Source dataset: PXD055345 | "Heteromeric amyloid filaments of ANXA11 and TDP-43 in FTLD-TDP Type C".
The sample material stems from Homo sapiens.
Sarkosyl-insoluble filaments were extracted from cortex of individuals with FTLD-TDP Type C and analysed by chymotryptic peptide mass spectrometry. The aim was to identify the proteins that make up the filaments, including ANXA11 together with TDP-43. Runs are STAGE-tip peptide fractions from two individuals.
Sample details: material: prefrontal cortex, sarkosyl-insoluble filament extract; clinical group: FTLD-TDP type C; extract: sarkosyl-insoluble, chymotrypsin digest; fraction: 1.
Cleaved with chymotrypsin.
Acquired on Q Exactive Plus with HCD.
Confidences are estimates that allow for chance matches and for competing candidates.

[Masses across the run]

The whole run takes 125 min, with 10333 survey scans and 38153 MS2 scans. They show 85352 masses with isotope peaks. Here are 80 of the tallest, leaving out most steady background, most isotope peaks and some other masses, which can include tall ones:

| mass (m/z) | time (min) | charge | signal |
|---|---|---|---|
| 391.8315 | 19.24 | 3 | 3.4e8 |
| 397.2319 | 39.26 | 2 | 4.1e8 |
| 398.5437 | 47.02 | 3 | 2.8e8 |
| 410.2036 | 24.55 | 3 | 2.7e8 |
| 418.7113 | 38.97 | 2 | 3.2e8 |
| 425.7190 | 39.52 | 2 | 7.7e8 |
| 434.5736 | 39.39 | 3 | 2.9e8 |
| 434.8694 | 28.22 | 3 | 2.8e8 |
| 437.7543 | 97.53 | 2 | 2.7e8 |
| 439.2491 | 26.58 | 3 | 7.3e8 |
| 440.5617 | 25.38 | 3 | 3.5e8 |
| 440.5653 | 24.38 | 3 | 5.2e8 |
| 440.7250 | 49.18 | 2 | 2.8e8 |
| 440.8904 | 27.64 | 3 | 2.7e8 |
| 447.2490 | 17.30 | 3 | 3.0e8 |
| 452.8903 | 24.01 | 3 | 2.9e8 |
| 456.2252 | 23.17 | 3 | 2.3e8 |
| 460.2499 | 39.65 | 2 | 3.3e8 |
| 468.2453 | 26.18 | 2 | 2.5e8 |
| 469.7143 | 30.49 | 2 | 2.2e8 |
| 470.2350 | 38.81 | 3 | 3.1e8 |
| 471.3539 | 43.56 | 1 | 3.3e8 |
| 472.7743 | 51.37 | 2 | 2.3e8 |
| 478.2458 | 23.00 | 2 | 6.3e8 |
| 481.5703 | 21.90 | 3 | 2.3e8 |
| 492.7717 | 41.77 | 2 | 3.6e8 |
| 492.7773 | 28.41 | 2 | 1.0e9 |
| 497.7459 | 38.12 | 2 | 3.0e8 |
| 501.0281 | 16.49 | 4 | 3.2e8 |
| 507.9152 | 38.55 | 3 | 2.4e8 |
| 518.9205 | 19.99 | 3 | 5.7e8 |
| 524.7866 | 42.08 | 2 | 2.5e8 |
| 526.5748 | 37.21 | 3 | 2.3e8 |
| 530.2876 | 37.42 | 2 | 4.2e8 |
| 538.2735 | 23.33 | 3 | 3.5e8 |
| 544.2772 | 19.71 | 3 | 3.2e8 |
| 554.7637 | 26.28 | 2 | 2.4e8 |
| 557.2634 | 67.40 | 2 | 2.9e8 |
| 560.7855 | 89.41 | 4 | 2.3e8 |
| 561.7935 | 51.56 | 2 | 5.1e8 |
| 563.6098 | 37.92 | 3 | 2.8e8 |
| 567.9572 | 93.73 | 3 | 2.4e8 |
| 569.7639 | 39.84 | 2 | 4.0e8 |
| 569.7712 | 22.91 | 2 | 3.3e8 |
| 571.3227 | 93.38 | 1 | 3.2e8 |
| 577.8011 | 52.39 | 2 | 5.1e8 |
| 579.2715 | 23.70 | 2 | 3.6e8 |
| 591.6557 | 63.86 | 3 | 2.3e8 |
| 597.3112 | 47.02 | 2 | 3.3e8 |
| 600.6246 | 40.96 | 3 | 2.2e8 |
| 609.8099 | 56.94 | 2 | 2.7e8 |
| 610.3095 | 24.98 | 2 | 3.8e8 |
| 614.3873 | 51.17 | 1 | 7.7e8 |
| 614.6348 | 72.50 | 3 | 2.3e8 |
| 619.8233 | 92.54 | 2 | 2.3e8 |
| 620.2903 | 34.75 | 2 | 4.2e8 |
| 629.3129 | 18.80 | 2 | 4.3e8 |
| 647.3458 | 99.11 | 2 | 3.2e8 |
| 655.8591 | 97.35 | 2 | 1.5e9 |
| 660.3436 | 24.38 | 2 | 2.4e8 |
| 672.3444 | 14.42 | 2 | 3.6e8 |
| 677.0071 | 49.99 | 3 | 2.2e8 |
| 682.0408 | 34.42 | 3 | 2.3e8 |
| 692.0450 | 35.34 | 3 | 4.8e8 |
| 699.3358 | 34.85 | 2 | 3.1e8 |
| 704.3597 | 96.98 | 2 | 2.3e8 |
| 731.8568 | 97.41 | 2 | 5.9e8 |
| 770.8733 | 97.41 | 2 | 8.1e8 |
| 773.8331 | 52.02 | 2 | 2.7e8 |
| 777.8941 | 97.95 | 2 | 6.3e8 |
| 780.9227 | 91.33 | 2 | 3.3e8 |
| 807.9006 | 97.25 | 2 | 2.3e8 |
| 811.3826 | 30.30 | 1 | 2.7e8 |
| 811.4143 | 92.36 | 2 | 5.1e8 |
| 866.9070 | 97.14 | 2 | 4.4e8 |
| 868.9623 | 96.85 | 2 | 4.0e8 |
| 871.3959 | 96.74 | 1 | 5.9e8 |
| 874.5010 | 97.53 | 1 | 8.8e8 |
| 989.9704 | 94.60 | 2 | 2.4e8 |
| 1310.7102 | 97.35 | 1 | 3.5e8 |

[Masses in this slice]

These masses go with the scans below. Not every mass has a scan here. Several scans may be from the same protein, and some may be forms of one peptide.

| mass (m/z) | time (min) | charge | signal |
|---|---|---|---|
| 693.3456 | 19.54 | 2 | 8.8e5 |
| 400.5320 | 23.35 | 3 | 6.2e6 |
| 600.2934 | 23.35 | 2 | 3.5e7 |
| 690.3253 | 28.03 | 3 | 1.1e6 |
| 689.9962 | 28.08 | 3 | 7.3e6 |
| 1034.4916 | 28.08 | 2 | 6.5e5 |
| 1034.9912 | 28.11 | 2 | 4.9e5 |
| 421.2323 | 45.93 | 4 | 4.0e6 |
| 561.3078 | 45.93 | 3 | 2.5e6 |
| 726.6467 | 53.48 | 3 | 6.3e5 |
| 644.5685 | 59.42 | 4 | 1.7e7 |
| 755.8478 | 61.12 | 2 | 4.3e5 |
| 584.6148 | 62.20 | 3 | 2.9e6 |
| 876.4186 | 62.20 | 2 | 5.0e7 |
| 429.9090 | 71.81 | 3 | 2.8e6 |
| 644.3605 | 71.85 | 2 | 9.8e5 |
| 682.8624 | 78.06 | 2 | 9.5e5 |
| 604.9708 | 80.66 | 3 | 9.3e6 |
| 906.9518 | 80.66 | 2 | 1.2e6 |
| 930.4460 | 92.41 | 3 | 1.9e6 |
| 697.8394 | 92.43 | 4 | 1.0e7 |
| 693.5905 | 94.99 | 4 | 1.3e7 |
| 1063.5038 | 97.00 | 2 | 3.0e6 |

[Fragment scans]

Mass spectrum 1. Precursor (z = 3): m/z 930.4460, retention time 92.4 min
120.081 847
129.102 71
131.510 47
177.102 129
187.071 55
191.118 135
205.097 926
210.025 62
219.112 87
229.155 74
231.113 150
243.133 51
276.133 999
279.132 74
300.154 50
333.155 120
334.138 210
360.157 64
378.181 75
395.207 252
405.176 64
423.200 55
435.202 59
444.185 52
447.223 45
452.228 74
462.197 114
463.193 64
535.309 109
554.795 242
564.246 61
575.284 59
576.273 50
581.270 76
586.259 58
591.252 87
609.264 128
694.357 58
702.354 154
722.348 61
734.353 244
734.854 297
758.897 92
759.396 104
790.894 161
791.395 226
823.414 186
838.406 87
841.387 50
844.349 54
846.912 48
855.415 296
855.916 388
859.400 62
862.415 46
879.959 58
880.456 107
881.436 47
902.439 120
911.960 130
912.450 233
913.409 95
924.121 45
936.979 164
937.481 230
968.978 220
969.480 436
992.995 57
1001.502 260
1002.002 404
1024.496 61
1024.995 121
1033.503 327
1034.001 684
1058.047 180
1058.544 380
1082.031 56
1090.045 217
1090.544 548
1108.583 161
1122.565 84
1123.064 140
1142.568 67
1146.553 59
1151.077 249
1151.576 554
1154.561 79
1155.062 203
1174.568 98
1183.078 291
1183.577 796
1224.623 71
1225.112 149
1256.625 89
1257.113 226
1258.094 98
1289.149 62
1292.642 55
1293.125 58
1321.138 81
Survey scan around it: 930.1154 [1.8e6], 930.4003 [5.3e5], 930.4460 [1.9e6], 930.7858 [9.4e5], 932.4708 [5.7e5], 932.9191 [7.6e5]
Peak assignments: 120.081 = immonium F; 177.102 = a2; 187.071 = int(GE); 191.118 = int(AF-28); 205.097 = b2; 219.112 = int(AF); 243.133 = int(EI); 276.133 = b3; 300.154 = int(GEI); 333.155 = int(GAFG); 334.138 = int(FGE); 395.207 = a4; 405.176 = int(AFGE); 423.200 = b4; 447.223 = int(FGEI); 535.309 = y4; 554.795 = y9^2; 581.270 = a6; 591.252 = b6-18; 609.264 = b6; 694.357 = a7; 702.354 = y12-64^2; 722.348 = b7; 734.353 = y12^2; 734.854 = y12^2 13C; 758.897 = y13-64^2; 759.396 = y13-64^2 13C; 790.894 = y13^2; 791.395 = y13^2 13C; 823.414 = y14-64^2; 838.406 = y21^3; 846.912 = y14-17^2; 855.415 = y14^2; 855.916 = y14^2 13C; 862.415 = y7-17; 879.959 = y15-64^2; 880.456 = y15-64^2 13C; 911.960 = y15^2; 924.121 = prec-18^3; 969.480 = y16^2; 1024.995 = y17-18^2; 1034.001 = y17^2; 1082.031 = y18-17^2; 1090.544 = y18^2; 1108.583 = y9; 1146.553 = y19-17^2; 1155.062 = y19^2; 1174.568 = y20-18^2; 1183.577 = y20^2; 1257.113 = y21^2; 1321.138 = y23^2
Top candidate: FGAFGEIEN[+0.9840]IELPM[+15.9949]DTKTNERRGF as its M+1 isotope
Certainty: 0.85
Runners-up: FGAFGEIENIELPM[+15.9949]DTKTNERRGF as its M+2 isotope - 0.05
The 1 Da shift has two readings: isotope or deamidation.
Protein: Heterogeneous nuclear ribonucleoprotein D-like (HNRNPDL, O14979)

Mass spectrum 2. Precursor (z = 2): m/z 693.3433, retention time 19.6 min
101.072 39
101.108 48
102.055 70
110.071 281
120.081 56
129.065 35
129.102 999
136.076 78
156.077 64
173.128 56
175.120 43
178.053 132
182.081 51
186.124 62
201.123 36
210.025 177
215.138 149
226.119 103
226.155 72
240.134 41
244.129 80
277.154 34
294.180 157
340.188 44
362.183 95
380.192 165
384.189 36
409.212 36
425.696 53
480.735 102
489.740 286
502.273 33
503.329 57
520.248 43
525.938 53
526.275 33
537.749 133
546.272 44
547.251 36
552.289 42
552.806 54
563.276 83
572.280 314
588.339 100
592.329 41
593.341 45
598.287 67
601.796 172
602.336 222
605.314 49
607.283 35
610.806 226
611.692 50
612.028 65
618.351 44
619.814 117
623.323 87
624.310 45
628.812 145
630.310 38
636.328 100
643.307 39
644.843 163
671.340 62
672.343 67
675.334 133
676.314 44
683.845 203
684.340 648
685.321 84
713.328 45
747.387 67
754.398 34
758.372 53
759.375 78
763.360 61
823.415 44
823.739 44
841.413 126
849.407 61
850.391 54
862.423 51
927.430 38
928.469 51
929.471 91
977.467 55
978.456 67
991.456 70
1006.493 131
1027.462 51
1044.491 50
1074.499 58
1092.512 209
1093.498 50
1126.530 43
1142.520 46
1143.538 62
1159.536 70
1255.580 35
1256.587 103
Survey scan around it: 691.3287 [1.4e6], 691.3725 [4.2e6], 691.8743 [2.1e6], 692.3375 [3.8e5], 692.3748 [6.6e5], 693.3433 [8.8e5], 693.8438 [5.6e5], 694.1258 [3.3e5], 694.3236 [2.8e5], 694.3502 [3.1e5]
Peak assignments: 101.072 = immonium Q; 101.108 = immonium K; 102.055 = a1; 110.071 = immonium H; 120.081 = immonium F; 215.138 = a2; 277.154 = y2-17; 294.180 = y2; 362.183 = b3-18; 380.192 = b3; 409.212 = y3; 480.735 = b8-17^2; 520.248 = y4-17; 537.749 = b9-18^2; 563.276 = y9-18^2; 572.280 = y9^2; 601.796 = b10-18^2; 605.314 = b5-18; 610.806 = b10^2; 619.814 = y10-18^2; 623.323 = b5; 628.812 = y10^2; 684.340 = prec-18^2; 763.360 = y6; 849.407 = b7; 977.467 = b8; 1006.493 = y8; 1074.499 = b9-18; 1092.512 = b9; 1126.530 = y9-17; 1143.538 = y9
Top candidate: ELHSRPEQDKF
Certainty: 0.99
Protein: Dynactin subunit 2 (DCTN2, Q13561)

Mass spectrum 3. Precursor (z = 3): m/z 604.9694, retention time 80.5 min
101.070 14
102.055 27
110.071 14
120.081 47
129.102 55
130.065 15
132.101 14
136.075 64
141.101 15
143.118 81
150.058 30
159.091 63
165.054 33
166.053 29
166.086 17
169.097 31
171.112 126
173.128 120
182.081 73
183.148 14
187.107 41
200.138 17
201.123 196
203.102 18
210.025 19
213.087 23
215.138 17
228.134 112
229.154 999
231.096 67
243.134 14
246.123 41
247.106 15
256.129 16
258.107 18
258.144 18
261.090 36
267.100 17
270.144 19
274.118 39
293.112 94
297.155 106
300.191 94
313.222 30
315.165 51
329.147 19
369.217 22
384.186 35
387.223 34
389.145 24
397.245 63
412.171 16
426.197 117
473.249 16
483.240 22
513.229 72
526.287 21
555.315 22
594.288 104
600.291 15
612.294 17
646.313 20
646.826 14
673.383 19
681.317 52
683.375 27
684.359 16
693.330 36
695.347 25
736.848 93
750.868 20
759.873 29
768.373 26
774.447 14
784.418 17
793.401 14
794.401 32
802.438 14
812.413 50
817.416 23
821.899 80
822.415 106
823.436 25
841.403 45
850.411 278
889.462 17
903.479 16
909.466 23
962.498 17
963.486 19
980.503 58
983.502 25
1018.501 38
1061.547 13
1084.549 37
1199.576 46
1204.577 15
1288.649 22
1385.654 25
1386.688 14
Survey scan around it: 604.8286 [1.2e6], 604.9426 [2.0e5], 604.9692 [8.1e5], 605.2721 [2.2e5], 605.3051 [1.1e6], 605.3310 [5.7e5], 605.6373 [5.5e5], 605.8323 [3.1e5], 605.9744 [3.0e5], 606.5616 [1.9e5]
Peak assignments: 102.055 = immonium E; 136.075 = immonium Y; 143.118 = a2; 159.091 = immonium W; 171.112 = b2; 182.081 = y1; 200.138 = a3; 228.134 = b3; 258.144 = int(GLS); 293.112 = y2-18; 315.165 = int(GGLS); 389.145 = int(SWD); 412.171 = y3; 600.291 = y10^2; 693.330 = y11^2; 736.848 = y12^2; 768.373 = y6; 821.899 = y14^2; 841.403 = y15-18^2; 850.411 = y15^2; 983.502 = y8; 1084.549 = y9; 1199.576 = y10; 1288.649 = b12; 1385.654 = y11
Top candidate: IGGLSWDTSKKDLTEY
Certainty: 0.99
Protein: Heterogeneous nuclear ribonucleoprotein D-like (HNRNPDL, O14979)

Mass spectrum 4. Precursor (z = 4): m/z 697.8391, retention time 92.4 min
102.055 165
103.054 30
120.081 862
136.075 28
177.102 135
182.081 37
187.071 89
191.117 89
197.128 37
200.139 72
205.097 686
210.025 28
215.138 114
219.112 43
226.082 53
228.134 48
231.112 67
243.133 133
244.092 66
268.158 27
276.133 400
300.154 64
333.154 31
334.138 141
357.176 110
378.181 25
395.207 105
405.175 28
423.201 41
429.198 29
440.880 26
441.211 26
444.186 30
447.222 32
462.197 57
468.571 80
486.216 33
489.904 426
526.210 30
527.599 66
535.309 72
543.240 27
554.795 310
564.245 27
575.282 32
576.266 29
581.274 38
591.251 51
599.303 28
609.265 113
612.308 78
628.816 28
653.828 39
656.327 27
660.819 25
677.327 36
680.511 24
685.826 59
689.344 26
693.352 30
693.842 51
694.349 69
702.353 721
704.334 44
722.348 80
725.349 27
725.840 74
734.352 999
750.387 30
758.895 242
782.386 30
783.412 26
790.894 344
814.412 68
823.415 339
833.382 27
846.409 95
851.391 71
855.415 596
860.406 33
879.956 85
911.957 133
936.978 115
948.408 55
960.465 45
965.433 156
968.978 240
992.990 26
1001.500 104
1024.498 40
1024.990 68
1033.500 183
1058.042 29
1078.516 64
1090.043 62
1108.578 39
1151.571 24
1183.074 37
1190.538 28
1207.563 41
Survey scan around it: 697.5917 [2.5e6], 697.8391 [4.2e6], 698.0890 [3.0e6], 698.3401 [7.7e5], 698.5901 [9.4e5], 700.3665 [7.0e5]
Peak assignments: 102.055 = immonium E; 120.081 = immonium F; 177.102 = a2; 187.071 = int(GE); 191.117 = int(AF-28); 200.139 = int(NI-28); 205.097 = b2; 215.138 = int(EI-28); 219.112 = int(AF); 226.082 = int(EN-18); 228.134 = int(NI); 243.133 = int(EI); 244.092 = int(EN); 268.158 = y4^2; 276.133 = b3; 300.154 = int(GEI); 333.154 = int(GAFG); 334.138 = int(FGE); 357.176 = int(IEN); 395.207 = a4; 405.175 = int(AFGE); 423.201 = b4; 429.198 = int(GEIE); 447.222 = int(FGEI); 486.216 = int(EIEN); 489.904 = y12^3; 527.599 = y13^3; 535.309 = y4; 554.795 = y9^2; 581.274 = a6; 591.251 = b6-18; 609.265 = b6; 612.308 = y10^2; 653.828 = y11-64^2; 660.819 = y23^4; 685.826 = y11^2; 694.349 = a7; 702.353 = y12-64^2; 704.334 = b7-18; 722.348 = b7; 725.349 = y12-18^2; 725.840 = y12-17^2; 734.352 = y12^2; 758.895 = y13-64^2; 782.386 = y13-17^2; 790.894 = y13^2; 823.415 = y14-64^2; 833.382 = b8-18; 846.409 = y14-18^2; 851.391 = b8; 855.415 = y14^2; 879.956 = y15-64^2; 911.957 = y15^2; 936.978 = y16-64^2; 948.408 = b9-17; 960.465 = y16-17^2; 965.433 = b9; 968.978 = y16^2; 1001.500 = y17-64^2; 1024.498 = y17-18^2; 1024.990 = y17-17^2; 1033.500 = y17^2; 1058.042 = y18-64^2; 1078.516 = b10; 1090.043 = y18^2; 1108.578 = y9; 1183.074 = y20^2; 1190.538 = b11-17; 1207.563 = b11
Top candidate: FGAFGEIENIELPM[+15.9949]DTKTNERRGF as its M+1 isotope
Certainty: 0.99
Protein: Heterogeneous nuclear ribonucleoprotein D-like (HNRNPDL, O14979)

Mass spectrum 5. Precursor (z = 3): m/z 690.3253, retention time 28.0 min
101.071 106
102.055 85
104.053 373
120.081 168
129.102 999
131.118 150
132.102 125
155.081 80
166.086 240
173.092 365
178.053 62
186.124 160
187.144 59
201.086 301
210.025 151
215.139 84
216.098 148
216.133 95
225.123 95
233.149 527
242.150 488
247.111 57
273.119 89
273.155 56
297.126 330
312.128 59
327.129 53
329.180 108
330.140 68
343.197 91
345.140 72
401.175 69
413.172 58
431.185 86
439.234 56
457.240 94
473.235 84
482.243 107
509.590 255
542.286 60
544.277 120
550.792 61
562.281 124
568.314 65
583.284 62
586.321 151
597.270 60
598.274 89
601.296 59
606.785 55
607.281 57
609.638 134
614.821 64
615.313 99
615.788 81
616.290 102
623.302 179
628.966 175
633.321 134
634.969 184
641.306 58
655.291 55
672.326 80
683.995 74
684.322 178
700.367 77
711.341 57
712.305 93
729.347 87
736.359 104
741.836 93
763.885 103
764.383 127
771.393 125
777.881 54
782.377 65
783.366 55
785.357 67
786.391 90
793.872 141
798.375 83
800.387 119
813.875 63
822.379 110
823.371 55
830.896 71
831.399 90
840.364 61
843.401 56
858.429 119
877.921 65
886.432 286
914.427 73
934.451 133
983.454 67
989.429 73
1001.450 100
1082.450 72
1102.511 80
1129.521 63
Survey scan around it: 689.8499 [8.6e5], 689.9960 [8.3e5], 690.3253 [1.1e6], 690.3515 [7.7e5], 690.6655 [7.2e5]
Peak assignments: 101.071 = immonium Q; 102.055 = immonium E; 104.053 = immonium M; 120.081 = immonium F; 166.086 = y1; 173.092 = a2; 201.086 = b2; 273.119 = int(NAS); 273.155 = int(GSK); 297.126 = y2; 327.129 = b4-18; 345.140 = b4; 473.235 = b5; 482.243 = y4; 550.792 = b11^2; 568.314 = b6-18; 586.321 = b6; 597.270 = y5; 598.274 = y5 13C; 614.821 = b12^2; 623.302 = y17^3; 683.995 = prec-18^3; 684.322 = prec-17^3; 700.367 = b7; 712.305 = y6; 736.359 = b14^2; 741.836 = y13^2; 771.393 = b8; 785.357 = b15-17^2; 793.872 = b15^2; 798.375 = y14^2; 813.875 = b16-17^2; 822.379 = b16^2; 840.364 = y7; 858.429 = b9; 877.921 = b17-17^2; 886.432 = b17^2; 934.451 = y17^2; 1082.450 = y9
Top candidate: AEGSKINASKNQQDDGKMF as its M+1 isotope
Certainty: 0.90
Protein: Heterogeneous nuclear ribonucleoprotein D-like (HNRNPDL, O14979)

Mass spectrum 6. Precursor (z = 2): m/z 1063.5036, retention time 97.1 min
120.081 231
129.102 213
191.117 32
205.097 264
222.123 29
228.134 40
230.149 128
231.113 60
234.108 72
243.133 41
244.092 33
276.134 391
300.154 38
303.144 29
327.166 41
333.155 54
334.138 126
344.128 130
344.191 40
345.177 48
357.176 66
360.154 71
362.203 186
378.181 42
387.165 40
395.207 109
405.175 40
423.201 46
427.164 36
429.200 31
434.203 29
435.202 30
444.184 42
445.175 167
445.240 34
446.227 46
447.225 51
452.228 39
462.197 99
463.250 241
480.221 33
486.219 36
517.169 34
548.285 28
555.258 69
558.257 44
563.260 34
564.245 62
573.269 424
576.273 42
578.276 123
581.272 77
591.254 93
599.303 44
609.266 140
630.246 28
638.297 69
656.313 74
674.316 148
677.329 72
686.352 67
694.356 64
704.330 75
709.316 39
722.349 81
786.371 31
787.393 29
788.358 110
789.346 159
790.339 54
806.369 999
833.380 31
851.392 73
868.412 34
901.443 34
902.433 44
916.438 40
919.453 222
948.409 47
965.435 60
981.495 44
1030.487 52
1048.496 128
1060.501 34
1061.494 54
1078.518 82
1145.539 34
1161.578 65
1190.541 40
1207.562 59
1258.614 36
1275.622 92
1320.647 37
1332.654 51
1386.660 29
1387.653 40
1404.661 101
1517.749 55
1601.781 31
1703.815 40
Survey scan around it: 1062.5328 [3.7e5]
Peak assignments: 120.081 = immonium F; 205.097 = b2; 228.134 = int(NI); 230.149 = int(TK); 234.108 = y2; 243.133 = int(EI); 244.092 = int(EN); 276.134 = b3; 300.154 = int(GEI); 333.155 = int(GAFG); 334.138 = int(FGE); 344.128 = int(PMD); 344.191 = y3-18; 345.177 = y3-17; 357.176 = int(IEN); 362.203 = y3; 395.207 = a4; 405.175 = int(AFGE); 423.201 = b4; 429.200 = int(GEIE); 445.175 = int(PMDT); 445.240 = y4-18; 446.227 = y4-17; 447.225 = int(FGEI); 452.228 = a5; 463.250 = y4; 480.221 = b5; 486.219 = int(EIEN); 573.269 = int(PMDTK); 578.276 = y5; 581.272 = a6; 591.254 = b6-18; 609.266 = b6; 674.316 = int(PMDTKT); 694.356 = a7; 709.316 = y6; 722.349 = b7; 788.358 = y7-18; 789.346 = y7-17; 806.369 = y7; 833.380 = b8-18; 851.392 = b8; 901.443 = y8-18; 902.433 = y8-17; 919.453 = y8; 948.409 = b9-17; 965.435 = b9; 1030.487 = y9-18; 1048.496 = y9; 1060.501 = b10-18; 1061.494 = b10-17; 1078.518 = b10; 1161.578 = y10; 1190.541 = b11-17; 1207.562 = b11; 1275.622 = y11; 1320.647 = b12; 1386.660 = y12-18; 1387.653 = y12-18 13C; 1404.661 = y12; 1517.749 = y13; 1703.815 = y15
Top candidate: FGAFGEIENIELPMDTKTN
Certainty: 0.99
Protein: Heterogeneous nuclear ribonucleoprotein D-like (HNRNPDL, O14979)

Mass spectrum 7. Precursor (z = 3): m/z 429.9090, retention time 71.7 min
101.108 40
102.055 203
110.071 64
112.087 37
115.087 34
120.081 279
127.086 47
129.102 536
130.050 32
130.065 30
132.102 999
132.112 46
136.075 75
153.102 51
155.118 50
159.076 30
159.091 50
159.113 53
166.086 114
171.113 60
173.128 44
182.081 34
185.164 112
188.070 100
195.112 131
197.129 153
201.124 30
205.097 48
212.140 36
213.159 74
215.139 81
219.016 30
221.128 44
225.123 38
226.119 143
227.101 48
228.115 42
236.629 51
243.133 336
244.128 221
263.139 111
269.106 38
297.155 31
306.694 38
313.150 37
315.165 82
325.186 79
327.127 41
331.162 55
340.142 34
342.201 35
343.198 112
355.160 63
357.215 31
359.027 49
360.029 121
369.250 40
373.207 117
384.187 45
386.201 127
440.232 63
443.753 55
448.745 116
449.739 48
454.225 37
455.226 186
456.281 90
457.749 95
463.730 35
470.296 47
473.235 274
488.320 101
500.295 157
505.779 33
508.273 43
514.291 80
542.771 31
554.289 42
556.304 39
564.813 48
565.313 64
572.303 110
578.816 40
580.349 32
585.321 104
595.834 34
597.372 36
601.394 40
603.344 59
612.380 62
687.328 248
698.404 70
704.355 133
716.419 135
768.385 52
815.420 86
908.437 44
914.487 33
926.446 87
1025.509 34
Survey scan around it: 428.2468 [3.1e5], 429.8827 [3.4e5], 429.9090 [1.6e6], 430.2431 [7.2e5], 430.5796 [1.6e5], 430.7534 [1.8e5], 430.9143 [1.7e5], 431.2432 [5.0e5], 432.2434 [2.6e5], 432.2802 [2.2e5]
Peak assignments: 101.108 = a1; 102.055 = immonium E; 132.102 = y1; 159.076 = int(AS); 185.164 = int(VL-28); 213.159 = int(VL); 226.119 = b2-18; 227.101 = b2-17; 228.115 = b5-18^2; 243.133 = y2-18; 244.128 = b2; 297.155 = b3-18; 315.165 = b3; 342.201 = int(VLE); 343.198 = int(VDK); 386.201 = b4; 448.745 = b9-18^2; 455.226 = b5-18; 456.281 = int(DKVL); 457.749 = b9^2; 470.296 = int(KVLE); 473.235 = b5; 505.779 = b10-17^2; 514.291 = b10^2; 554.289 = b6-18; 572.303 = b6; 578.816 = b11^2; 601.394 = y5; 687.328 = b7; 698.404 = y6-18; 716.419 = y6; 815.420 = b8; 914.487 = b9
Top candidate: KDAASVDKVLEL
Certainty: 0.99
Protein: Heterogeneous nuclear ribonucleoprotein D-like (HNRNPDL, O14979)

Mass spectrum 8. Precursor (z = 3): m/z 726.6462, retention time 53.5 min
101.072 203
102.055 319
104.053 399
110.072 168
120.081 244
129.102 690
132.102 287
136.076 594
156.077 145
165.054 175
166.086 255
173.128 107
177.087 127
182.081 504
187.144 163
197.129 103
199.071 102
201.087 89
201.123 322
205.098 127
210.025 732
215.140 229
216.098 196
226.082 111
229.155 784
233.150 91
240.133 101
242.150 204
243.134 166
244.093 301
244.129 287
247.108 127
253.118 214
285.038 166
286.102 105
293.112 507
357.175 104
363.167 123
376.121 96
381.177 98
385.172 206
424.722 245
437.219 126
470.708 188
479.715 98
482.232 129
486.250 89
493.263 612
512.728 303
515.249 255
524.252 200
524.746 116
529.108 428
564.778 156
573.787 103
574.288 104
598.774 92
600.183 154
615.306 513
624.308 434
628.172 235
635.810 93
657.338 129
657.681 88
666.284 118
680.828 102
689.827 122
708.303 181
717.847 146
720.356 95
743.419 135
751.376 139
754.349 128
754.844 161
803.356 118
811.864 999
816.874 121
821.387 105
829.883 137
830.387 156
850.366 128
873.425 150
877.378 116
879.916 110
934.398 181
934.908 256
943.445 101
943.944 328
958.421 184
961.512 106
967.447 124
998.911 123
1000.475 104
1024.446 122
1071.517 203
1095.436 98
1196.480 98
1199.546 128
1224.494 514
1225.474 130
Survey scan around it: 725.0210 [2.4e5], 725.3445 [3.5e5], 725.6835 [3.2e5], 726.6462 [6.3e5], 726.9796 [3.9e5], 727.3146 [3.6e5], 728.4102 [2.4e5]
Peak assignments: 101.072 = immonium Q; 102.055 = immonium E; 104.053 = immonium M; 110.072 = immonium H; 136.076 = immonium Y; 182.081 = y1; 293.112 = y2-18; 381.177 = int(PPAD); 437.219 = b8^2; 493.263 = b4; 515.249 = b10-18^2; 524.252 = b10^2; 564.778 = b11-18^2; 573.787 = b11^2; 574.288 = b11^2 13C; 615.306 = b12-18^2; 624.308 = b12^2; 680.828 = b13-18^2; 689.827 = b13^2; 754.349 = b14^2; 754.844 = b14^2 13C; 803.356 = b15-17^2; 811.864 = b15^2; 873.425 = b8; 877.378 = b16^2; 934.398 = b17^2; 943.445 = b9-17; 998.911 = b18^2
Top candidate: ARQHPPADSSVTMEDMNEY
Certainty: 0.99
Protein: Heterogeneous nuclear ribonucleoprotein D-like (HNRNPDL, O14979)

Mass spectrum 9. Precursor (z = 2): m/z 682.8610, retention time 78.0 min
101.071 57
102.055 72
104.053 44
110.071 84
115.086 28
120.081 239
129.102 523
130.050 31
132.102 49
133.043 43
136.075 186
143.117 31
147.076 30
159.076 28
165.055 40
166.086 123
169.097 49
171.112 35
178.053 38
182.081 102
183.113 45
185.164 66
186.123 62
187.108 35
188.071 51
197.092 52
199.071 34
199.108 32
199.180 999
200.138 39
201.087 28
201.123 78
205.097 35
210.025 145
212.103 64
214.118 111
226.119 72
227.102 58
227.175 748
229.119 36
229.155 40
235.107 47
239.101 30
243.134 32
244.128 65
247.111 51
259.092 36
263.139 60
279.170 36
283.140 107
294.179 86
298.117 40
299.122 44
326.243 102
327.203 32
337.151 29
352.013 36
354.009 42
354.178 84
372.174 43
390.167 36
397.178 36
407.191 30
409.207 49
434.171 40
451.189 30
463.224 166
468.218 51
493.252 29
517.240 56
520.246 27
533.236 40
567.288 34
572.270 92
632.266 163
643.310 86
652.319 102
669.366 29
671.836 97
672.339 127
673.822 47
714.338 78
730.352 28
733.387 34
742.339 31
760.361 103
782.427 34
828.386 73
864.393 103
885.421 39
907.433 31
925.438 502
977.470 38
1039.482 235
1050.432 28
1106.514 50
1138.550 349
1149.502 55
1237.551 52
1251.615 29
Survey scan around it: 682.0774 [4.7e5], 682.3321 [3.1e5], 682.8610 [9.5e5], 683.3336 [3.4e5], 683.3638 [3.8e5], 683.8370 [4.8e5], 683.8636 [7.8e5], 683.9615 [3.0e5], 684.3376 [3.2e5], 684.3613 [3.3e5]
Peak assignments: 120.081 = immonium F; 136.075 = immonium Y; 166.086 = y1; 186.123 = int(VN-28); 199.180 = a2; 212.103 = int(NP); 214.118 = int(VN); 227.175 = b2; 235.107 = int(AY); 244.128 = int(DK); 283.140 = int(PNA); 294.179 = y2; 326.243 = b3; 327.203 = int(IVN); 354.178 = int(PNAA); 407.191 = int(YDK); 409.207 = y3; 463.224 = y8^2; 517.240 = int(PNAAY); 520.246 = y9^2; 572.270 = y4; 632.266 = int(PNAAYD); 643.310 = y5; 714.338 = y6; 828.386 = y7; 907.433 = y8-18; 925.438 = y8; 1039.482 = y9; 1138.550 = y10
Top candidate: IIVNPNAAYDKF
Certainty: 0.99
Protein: Dynactin subunit 2 (DCTN2, Q13561)

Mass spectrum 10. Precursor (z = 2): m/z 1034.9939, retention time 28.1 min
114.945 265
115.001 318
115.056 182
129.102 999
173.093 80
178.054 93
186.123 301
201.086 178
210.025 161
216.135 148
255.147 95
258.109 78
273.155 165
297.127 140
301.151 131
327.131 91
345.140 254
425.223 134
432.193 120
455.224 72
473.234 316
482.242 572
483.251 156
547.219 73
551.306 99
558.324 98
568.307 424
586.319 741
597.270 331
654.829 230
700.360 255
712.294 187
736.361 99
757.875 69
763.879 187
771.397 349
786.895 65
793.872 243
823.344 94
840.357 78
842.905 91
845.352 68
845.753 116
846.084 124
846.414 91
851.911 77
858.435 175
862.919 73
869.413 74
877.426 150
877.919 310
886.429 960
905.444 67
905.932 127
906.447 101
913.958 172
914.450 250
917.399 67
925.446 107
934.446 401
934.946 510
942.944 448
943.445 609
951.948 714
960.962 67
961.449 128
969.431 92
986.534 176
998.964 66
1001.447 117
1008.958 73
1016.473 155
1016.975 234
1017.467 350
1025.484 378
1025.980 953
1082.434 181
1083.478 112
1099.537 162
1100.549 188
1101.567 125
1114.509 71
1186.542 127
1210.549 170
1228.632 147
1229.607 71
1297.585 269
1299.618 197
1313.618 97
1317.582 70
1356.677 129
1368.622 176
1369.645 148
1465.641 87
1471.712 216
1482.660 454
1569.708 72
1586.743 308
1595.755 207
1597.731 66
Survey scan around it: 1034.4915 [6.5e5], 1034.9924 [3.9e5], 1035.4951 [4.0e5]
Peak assignments: 173.093 = a2; 186.123 = int(GK); 201.086 = b2; 216.135 = int(SK); 255.147 = int(GSK-18); 258.109 = b3; 273.155 = int(GSK); 297.127 = y2; 301.151 = int(DGK); 327.131 = b4-18; 345.140 = b4; 425.223 = y3; 432.193 = int(DGKM); 455.224 = b5-18; 473.234 = b5; 482.242 = y4; 558.324 = a6; 568.307 = b6-18; 586.319 = b6; 597.270 = y5; 700.360 = b7; 712.294 = y6; 736.361 = b14^2; 771.397 = b8; 793.872 = b15^2; 840.357 = y7; 858.435 = b9; 877.426 = b17-18^2; 877.919 = b17-17^2; 886.429 = b17^2; 905.932 = y16^2; 925.446 = y17-18^2; 934.446 = y17^2; 934.946 = y17^2 13C; 942.944 = b18-18^2; 943.445 = b18-17^2; 951.948 = b18^2; 986.534 = b10; 998.964 = y18^2; 1025.484 = prec-18^2; 1025.980 = prec-17^2; 1100.549 = b11; 1210.549 = y10; 1228.632 = b12; 1297.585 = y11; 1356.677 = b13; 1368.622 = y12; 1465.641 = y13-17; 1471.712 = b14; 1482.660 = y13; 1569.708 = b15-17; 1586.743 = b15; 1595.755 = y14
Top candidate: AEGSKINASKNQQDDGKMF as its M+1 isotope
Certainty: 0.99
Protein: Heterogeneous nuclear ribonucleoprotein D-like (HNRNPDL, O14979)

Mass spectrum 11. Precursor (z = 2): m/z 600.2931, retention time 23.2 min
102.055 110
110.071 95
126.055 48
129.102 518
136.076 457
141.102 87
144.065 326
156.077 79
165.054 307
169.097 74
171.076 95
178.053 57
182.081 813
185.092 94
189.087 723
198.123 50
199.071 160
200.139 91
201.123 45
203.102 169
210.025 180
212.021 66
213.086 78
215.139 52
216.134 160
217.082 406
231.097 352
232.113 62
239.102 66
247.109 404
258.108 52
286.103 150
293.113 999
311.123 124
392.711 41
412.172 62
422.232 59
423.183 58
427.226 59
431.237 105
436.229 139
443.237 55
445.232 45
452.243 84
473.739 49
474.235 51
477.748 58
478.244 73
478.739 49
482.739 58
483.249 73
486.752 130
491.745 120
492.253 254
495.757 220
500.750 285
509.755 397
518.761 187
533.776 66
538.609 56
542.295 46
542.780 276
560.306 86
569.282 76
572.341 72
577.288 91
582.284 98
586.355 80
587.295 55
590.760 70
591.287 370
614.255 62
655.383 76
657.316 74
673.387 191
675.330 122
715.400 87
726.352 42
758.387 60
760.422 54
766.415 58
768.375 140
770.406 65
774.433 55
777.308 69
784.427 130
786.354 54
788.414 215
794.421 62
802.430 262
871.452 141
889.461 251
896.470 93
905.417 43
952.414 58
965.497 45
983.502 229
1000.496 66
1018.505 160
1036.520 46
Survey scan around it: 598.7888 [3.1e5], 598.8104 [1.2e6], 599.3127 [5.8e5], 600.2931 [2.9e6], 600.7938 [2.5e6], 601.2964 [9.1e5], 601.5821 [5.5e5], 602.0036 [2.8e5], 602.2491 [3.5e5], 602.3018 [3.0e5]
Against scan 3, the neutral mass is about 613.31 Da lighter. The peaks in common include that scan's y1, y3, y6 and y8. Shifted by that mass: scan 3's b12 to 675.330 (b6 here).
Peak assignments: 102.055 = immonium E; 136.076 = immonium Y; 182.081 = y1; 189.087 = a2; 198.123 = int(SK-18); 199.071 = b2-18; 203.102 = int(TE-28); 213.086 = int(TE-18); 215.139 = int(LT); 216.134 = int(SK); 217.082 = b2; 231.097 = int(TE); 286.103 = b3-18; 293.113 = y2-18; 311.123 = y2; 412.172 = y3; 436.229 = b8-18^2; 445.232 = b8^2; 483.249 = y8-18^2; 492.253 = y8^2; 500.750 = b9-18^2; 509.755 = b9^2; 533.776 = y9-18^2; 542.295 = b5-18; 542.780 = y9^2; 560.306 = b5; 591.287 = prec-18^2; 657.316 = b6-18; 675.330 = b6; 760.422 = a7; 768.375 = y6; 770.406 = b7-18; 788.414 = b7; 871.452 = b8-18; 889.461 = b8; 896.470 = y7; 965.497 = y8-18; 983.502 = y8; 1000.496 = b9-18; 1018.505 = b9
Top candidate: DTSKKDLTEY
Certainty: 0.99
Protein: Heterogeneous nuclear ribonucleoprotein D-like (HNRNPDL, O14979)

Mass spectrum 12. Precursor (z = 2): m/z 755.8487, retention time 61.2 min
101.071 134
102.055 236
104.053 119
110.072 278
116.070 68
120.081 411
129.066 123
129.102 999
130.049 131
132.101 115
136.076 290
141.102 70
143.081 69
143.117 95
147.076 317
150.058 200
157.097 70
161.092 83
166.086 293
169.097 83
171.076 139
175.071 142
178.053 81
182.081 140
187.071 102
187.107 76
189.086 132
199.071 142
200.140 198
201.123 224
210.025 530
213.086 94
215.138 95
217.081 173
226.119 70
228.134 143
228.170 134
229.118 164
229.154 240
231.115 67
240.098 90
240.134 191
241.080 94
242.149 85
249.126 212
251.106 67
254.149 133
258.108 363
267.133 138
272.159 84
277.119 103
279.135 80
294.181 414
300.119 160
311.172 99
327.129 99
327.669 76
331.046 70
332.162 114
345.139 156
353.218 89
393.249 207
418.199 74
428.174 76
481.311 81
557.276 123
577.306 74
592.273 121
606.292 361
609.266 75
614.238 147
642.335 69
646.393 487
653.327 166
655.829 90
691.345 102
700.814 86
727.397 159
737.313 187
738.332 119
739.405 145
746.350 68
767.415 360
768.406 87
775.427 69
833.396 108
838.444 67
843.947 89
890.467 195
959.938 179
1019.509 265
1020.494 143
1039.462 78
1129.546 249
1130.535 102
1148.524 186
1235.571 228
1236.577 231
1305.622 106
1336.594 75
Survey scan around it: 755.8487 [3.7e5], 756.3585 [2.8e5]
Peak assignments: 102.055 = immonium E; 120.081 = immonium F; 147.076 = a2; 166.086 = y1; 175.071 = b2; 254.149 = int(PGV); 258.108 = b3-18; 294.181 = y2; 345.139 = b4-18; 353.218 = int(PGVV); 393.249 = y3; 481.311 = int(PGVVK); 646.393 = y6; 775.427 = y7; 890.467 = y8; 1019.509 = y9; 1130.535 = y10-18; 1148.524 = y10; 1235.571 = y11; 1236.577 = y11 13C
Top candidate: SSTSEEDEPGVVKF
Certainty: 0.99
Protein: Nuclear receptor coactivator 7 (NCOA7, Q8NI08)

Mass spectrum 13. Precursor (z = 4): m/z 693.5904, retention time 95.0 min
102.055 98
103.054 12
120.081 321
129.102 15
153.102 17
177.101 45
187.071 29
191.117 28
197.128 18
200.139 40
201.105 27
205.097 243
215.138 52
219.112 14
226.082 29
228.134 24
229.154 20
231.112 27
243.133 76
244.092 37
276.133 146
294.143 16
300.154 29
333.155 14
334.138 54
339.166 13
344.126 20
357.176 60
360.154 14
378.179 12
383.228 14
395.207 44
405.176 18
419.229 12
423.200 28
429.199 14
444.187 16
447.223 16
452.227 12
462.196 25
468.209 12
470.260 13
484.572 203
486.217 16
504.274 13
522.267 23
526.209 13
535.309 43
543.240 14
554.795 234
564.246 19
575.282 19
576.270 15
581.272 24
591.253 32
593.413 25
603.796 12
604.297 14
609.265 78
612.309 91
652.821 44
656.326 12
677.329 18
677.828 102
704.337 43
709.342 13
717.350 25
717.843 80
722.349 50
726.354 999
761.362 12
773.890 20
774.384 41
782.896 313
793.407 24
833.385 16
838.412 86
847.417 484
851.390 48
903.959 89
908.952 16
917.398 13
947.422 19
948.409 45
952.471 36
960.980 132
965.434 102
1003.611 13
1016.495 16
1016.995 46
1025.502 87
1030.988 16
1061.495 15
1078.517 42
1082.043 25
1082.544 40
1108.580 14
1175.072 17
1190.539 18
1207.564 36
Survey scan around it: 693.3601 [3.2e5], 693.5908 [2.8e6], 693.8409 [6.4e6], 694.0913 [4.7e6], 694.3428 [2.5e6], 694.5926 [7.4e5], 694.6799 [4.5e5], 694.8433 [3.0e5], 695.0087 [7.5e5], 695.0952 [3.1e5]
Against scan 6, this peptide measures about 645.34 Da heavier. Shared peaks include scan 6's b3, b4, b6, b7, b8, b9, b10 and b11. Moved by the same mass: that scan's y4 to 1108.580 (y9 here).
Peak assignments: 102.055 = immonium E; 120.081 = immonium F; 177.101 = a2; 187.071 = int(GE); 191.117 = int(AF-28); 200.139 = int(NI-28); 205.097 = b2; 215.138 = int(EI-28); 219.112 = int(AF); 226.082 = int(EN-18); 228.134 = int(NI); 243.133 = int(EI); 244.092 = int(EN); 276.133 = b3; 300.154 = int(GEI); 333.155 = int(GAFG); 334.138 = int(FGE); 339.166 = int(IEN-18); 344.126 = int(PMD); 357.176 = int(IEN); 395.207 = a4; 405.176 = int(AFGE); 423.200 = b4; 429.199 = int(GEIE); 447.223 = int(FGEI); 470.260 = int(IENI); 484.572 = y12^3; 486.217 = int(EIEN); 504.274 = y8^2; 522.267 = y13^3; 535.309 = y4; 554.795 = y9^2; 581.272 = a6; 591.253 = b6-18; 603.796 = y10-17^2; 604.297 = y10-17^2 13C; 609.265 = b6; 612.309 = y10^2; 677.828 = y11^2; 704.337 = b7-18; 717.350 = y12-18^2; 717.843 = y12-17^2; 722.349 = b7; 726.354 = y12^2; 761.362 = y6-17; 773.890 = y13-18^2; 774.384 = y13-17^2; 782.896 = y13^2; 833.385 = b8-18; 838.412 = y14-18^2; 847.417 = y14^2; 851.390 = b8; 903.959 = y15^2; 947.422 = b9-18; 948.409 = b9-17; 952.471 = y16-17^2; 960.980 = y16^2; 965.434 = b9; 1016.495 = y17-18^2; 1016.995 = y17-17^2; 1025.502 = y17^2; 1061.495 = b10-17; 1078.517 = b10; 1082.043 = y18^2; 1082.544 = y18^2 13C; 1108.580 = y9; 1175.072 = y20^2; 1190.539 = b11-17; 1207.564 = b11
Top candidate: FGAFGEIENIELPMDTKTNERRGF
Certainty: 0.99
Protein: Heterogeneous nuclear ribonucleoprotein D-like (HNRNPDL, O14979)

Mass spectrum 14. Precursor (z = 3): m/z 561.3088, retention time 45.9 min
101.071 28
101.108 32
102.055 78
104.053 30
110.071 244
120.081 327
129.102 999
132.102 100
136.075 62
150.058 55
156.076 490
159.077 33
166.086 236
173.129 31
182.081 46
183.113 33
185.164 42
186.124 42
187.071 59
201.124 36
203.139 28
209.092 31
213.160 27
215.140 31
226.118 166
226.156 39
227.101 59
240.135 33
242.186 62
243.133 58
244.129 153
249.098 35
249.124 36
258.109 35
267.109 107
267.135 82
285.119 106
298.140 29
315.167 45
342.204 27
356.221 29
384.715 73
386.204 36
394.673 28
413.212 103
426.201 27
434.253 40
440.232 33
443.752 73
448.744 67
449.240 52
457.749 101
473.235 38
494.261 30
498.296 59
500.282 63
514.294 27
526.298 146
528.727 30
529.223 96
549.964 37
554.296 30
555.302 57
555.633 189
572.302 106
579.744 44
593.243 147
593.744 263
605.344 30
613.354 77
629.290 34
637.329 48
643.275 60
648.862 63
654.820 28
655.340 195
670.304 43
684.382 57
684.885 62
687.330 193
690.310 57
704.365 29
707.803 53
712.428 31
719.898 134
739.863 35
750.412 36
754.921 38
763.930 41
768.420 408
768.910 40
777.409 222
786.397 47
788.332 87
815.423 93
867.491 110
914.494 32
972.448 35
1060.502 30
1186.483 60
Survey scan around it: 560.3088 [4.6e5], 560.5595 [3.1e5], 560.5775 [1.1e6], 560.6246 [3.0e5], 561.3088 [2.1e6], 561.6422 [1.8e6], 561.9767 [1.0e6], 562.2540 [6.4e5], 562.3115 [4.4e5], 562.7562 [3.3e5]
Relative to scan 7, this peptide measures about 394.20 Da heavier. Recurring here: scan 7's b4, b5, b6, b7, b8, b9, b9^2 and b10^2. Shifted by that mass: that scan's y1 to 526.298 (y4 here).
Peak assignments: 101.108 = a1; 102.055 = immonium E; 110.071 = immonium H; 156.076 = y1; 159.077 = int(AS); 185.164 = int(VL-28); 187.071 = int(DA); 213.160 = int(VL); 215.140 = int(LE-28); 226.118 = b2-18; 227.101 = b2-17; 242.186 = int(LK); 243.133 = int(LE); 244.129 = b2; 258.109 = int(DAA); 267.109 = y2-18; 285.119 = y2; 298.140 = b3-17; 315.167 = b3; 342.204 = int(VLE); 384.715 = y6^2; 386.204 = b4; 413.212 = y3; 434.253 = y7^2; 448.744 = b9-18^2; 449.240 = b9-17^2; 457.749 = b9^2; 473.235 = b5; 498.296 = y8^2; 514.294 = b10^2; 526.298 = y4; 554.296 = b6-18; 555.302 = prec-18^3; 555.633 = prec-17^3; 572.302 = b6; 605.344 = y10^2; 637.329 = y5-18; 648.862 = y11^2; 655.340 = y5; 670.304 = b7-17; 684.382 = y12^2; 684.885 = y12^2 13C; 687.330 = b7; 719.898 = y13^2; 750.412 = y6-18; 754.921 = b14-18^2; 763.930 = b14^2; 768.420 = y6; 777.409 = y14^2; 815.423 = b8; 867.491 = y7; 914.494 = b9
Top candidate: KDAASVDKVLELKEH
Certainty: 0.99
Protein: Heterogeneous nuclear ribonucleoprotein D-like (HNRNPDL, O14979)

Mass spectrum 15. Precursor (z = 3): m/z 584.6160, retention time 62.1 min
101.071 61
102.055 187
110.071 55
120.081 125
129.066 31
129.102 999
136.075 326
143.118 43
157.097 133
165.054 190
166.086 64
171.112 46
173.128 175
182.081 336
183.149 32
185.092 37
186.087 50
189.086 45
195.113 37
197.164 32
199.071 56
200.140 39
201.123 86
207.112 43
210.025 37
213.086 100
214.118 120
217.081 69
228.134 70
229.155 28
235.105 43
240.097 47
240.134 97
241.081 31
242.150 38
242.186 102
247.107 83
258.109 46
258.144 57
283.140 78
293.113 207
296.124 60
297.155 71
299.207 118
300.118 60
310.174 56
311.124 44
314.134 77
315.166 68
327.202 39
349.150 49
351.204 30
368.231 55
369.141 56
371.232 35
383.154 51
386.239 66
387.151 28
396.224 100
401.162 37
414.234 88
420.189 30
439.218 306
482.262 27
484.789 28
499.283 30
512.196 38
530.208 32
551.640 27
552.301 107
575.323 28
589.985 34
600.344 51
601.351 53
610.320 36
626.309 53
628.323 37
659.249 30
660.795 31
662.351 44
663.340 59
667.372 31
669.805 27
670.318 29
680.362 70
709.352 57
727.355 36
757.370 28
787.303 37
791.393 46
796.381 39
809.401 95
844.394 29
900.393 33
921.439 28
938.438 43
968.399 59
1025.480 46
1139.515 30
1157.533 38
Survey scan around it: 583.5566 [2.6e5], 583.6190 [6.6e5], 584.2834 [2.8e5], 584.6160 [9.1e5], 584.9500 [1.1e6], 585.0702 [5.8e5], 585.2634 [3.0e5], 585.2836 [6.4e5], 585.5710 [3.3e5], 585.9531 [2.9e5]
Peak assignments: 101.071 = immonium Q; 102.055 = immonium E; 129.102 = a2; 136.075 = immonium Y; 143.118 = int(GL-28); 157.097 = b2; 171.112 = int(GL); 173.128 = int(LS-28); 182.081 = y1; 185.092 = int(SP); 189.086 = int(TS); 199.071 = int(DT-18); 201.123 = int(LS); 213.086 = int(PD); 214.118 = b3; 217.081 = int(DT); 228.134 = int(GGL); 240.097 = int(EQ-18); 240.134 = int(KE-18); 242.150 = int(QI); 242.186 = int(IK); 258.109 = int(EQ); 258.144 = int(KE); 293.113 = y2-18; 296.124 = int(PDT-18); 299.207 = a4; 300.118 = int(SPD); 311.124 = y2; 314.134 = int(PDT); 315.166 = int(GGLS); 327.202 = b4; 369.141 = int(EEQ-18); 386.239 = a5; 387.151 = int(EEQ); 396.224 = b5-18; 414.234 = b5; 439.218 = y3; 499.283 = int(EQIK); 530.208 = int(PDTSE); 552.301 = y4; 626.309 = b7; 659.249 = int(PDTSEE); 660.795 = y11-18^2; 662.351 = y5-18; 663.340 = y5-17; 669.805 = y11^2; 680.362 = y5; 709.352 = b8-18; 727.355 = b8; 791.393 = y6-18; 796.381 = b9-18; 809.401 = y6; 938.438 = y7; 1025.480 = y8
Top candidate: VGGLSPDTSEEQIKEY
Certainty: 0.99
Protein: Heterogeneous nuclear ribonucleoprotein D-like (HNRNPDL, O14979)

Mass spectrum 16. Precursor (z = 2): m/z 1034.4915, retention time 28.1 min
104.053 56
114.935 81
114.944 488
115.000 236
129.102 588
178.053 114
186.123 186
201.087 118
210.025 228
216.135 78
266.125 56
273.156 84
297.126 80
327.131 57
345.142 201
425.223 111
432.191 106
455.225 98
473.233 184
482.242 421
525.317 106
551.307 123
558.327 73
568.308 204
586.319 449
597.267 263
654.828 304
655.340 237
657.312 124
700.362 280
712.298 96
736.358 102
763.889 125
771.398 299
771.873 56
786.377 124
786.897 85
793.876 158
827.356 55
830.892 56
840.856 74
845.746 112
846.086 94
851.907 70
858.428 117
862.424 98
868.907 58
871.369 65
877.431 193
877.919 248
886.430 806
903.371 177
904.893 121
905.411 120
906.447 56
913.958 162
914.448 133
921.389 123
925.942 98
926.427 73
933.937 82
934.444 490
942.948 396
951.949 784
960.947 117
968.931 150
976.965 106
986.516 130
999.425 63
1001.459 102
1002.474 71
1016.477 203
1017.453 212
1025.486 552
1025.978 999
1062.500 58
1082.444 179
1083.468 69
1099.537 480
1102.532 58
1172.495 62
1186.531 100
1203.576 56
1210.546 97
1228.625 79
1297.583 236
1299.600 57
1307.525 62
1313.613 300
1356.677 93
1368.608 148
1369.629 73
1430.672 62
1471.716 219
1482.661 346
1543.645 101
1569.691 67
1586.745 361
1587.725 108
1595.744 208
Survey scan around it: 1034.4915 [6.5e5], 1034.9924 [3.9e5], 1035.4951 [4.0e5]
Peak assignments: 104.053 = immonium M; 186.123 = int(GK); 201.087 = b2; 216.135 = int(SK); 273.156 = int(GSK); 297.126 = y2; 327.131 = b4-18; 345.142 = b4; 425.223 = y3; 432.191 = int(DGKM); 455.225 = b5-18; 473.233 = b5; 482.242 = y4; 558.327 = a6; 568.308 = b6-18; 586.319 = b6; 597.267 = y5; 700.362 = b7; 712.298 = y6; 736.358 = b14^2; 771.398 = b8; 793.876 = b15^2; 858.428 = b9; 862.424 = y15^2; 877.431 = b17-18^2; 877.919 = b17-17^2; 886.430 = b17^2; 925.942 = y17-17^2; 934.444 = y17^2; 942.948 = b18-18^2; 951.949 = b18^2; 986.516 = b10; 1025.486 = prec-18^2; 1025.978 = prec-17^2; 1082.444 = y9; 1210.546 = y10; 1228.625 = b12; 1297.583 = y11; 1356.677 = b13; 1368.608 = y12; 1471.716 = b14; 1482.661 = y13; 1569.691 = b15-17; 1586.745 = b15; 1595.744 = y14
Top candidate: AEGSKINASKNQQDDGKMF
Certainty: 0.99
Protein: Heterogeneous nuclear ribonucleoprotein D-like (HNRNPDL, O14979)

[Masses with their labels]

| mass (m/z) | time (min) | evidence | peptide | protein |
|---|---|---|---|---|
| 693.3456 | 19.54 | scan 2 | ELHSRPEQDKF | DCTN2 |
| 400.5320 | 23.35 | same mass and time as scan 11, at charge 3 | DTSKKDLTEY | HNRNPDL |
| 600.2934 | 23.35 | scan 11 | DTSKKDLTEY | HNRNPDL |
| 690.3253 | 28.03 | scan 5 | AEGSKINASKNQQDDGKMF as its M+1 isotope | HNRNPDL |
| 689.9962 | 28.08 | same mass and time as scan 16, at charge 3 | AEGSKINASKNQQDDGKMF | HNRNPDL |
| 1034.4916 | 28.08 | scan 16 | AEGSKINASKNQQDDGKMF | HNRNPDL |
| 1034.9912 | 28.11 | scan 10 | AEGSKINASKNQQDDGKMF as its M+1 isotope | HNRNPDL |
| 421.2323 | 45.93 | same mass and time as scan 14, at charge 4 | KDAASVDKVLELKEH | HNRNPDL |
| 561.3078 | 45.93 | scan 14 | KDAASVDKVLELKEH | HNRNPDL |
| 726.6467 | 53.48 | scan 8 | ARQHPPADSSVTMEDMNEY | HNRNPDL |
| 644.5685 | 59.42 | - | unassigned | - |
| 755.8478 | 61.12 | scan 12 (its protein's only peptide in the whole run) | SSTSEEDEPGVVKF | NCOA7 (rests on one peptide) |
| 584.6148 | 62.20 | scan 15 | VGGLSPDTSEEQIKEY | HNRNPDL |
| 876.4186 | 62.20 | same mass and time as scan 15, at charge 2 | VGGLSPDTSEEQIKEY | HNRNPDL |
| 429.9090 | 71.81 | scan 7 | KDAASVDKVLEL | HNRNPDL |
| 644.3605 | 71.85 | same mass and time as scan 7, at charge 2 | KDAASVDKVLEL | HNRNPDL |
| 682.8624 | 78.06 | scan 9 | IIVNPNAAYDKF | DCTN2 |
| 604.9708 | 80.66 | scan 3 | IGGLSWDTSKKDLTEY | HNRNPDL |
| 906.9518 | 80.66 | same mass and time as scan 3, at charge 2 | IGGLSWDTSKKDLTEY | HNRNPDL |
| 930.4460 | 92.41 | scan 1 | FGAFGEIEN[+0.9840]IELPM[+15.9949]DTKTNERRGF as its M+1 isotope | HNRNPDL |
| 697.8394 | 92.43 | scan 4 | FGAFGEIENIELPM[+15.9949]DTKTNERRGF as its M+1 isotope | HNRNPDL |
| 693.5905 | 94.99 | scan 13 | FGAFGEIENIELPMDTKTNERRGF | HNRNPDL |
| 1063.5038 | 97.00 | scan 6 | FGAFGEIENIELPMDTKTN | HNRNPDL |

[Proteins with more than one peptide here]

- Scans 1, 3, 4, 5, 6, 7, 8, 10, 11, 13, 14, 15 and 16: 9 peptides of Heterogeneous nuclear ribonucleoprotein D-like (HNRNPDL, O14979). These scans cover residues 108-126, 133-167, 197-211 and 237-276 of its 420 residues.
- Scans 2 and 9: 2 peptides of Dynactin subunit 2 (DCTN2, Q13561). These scans cover residues 46-57 and 208-218 of its 401 residues.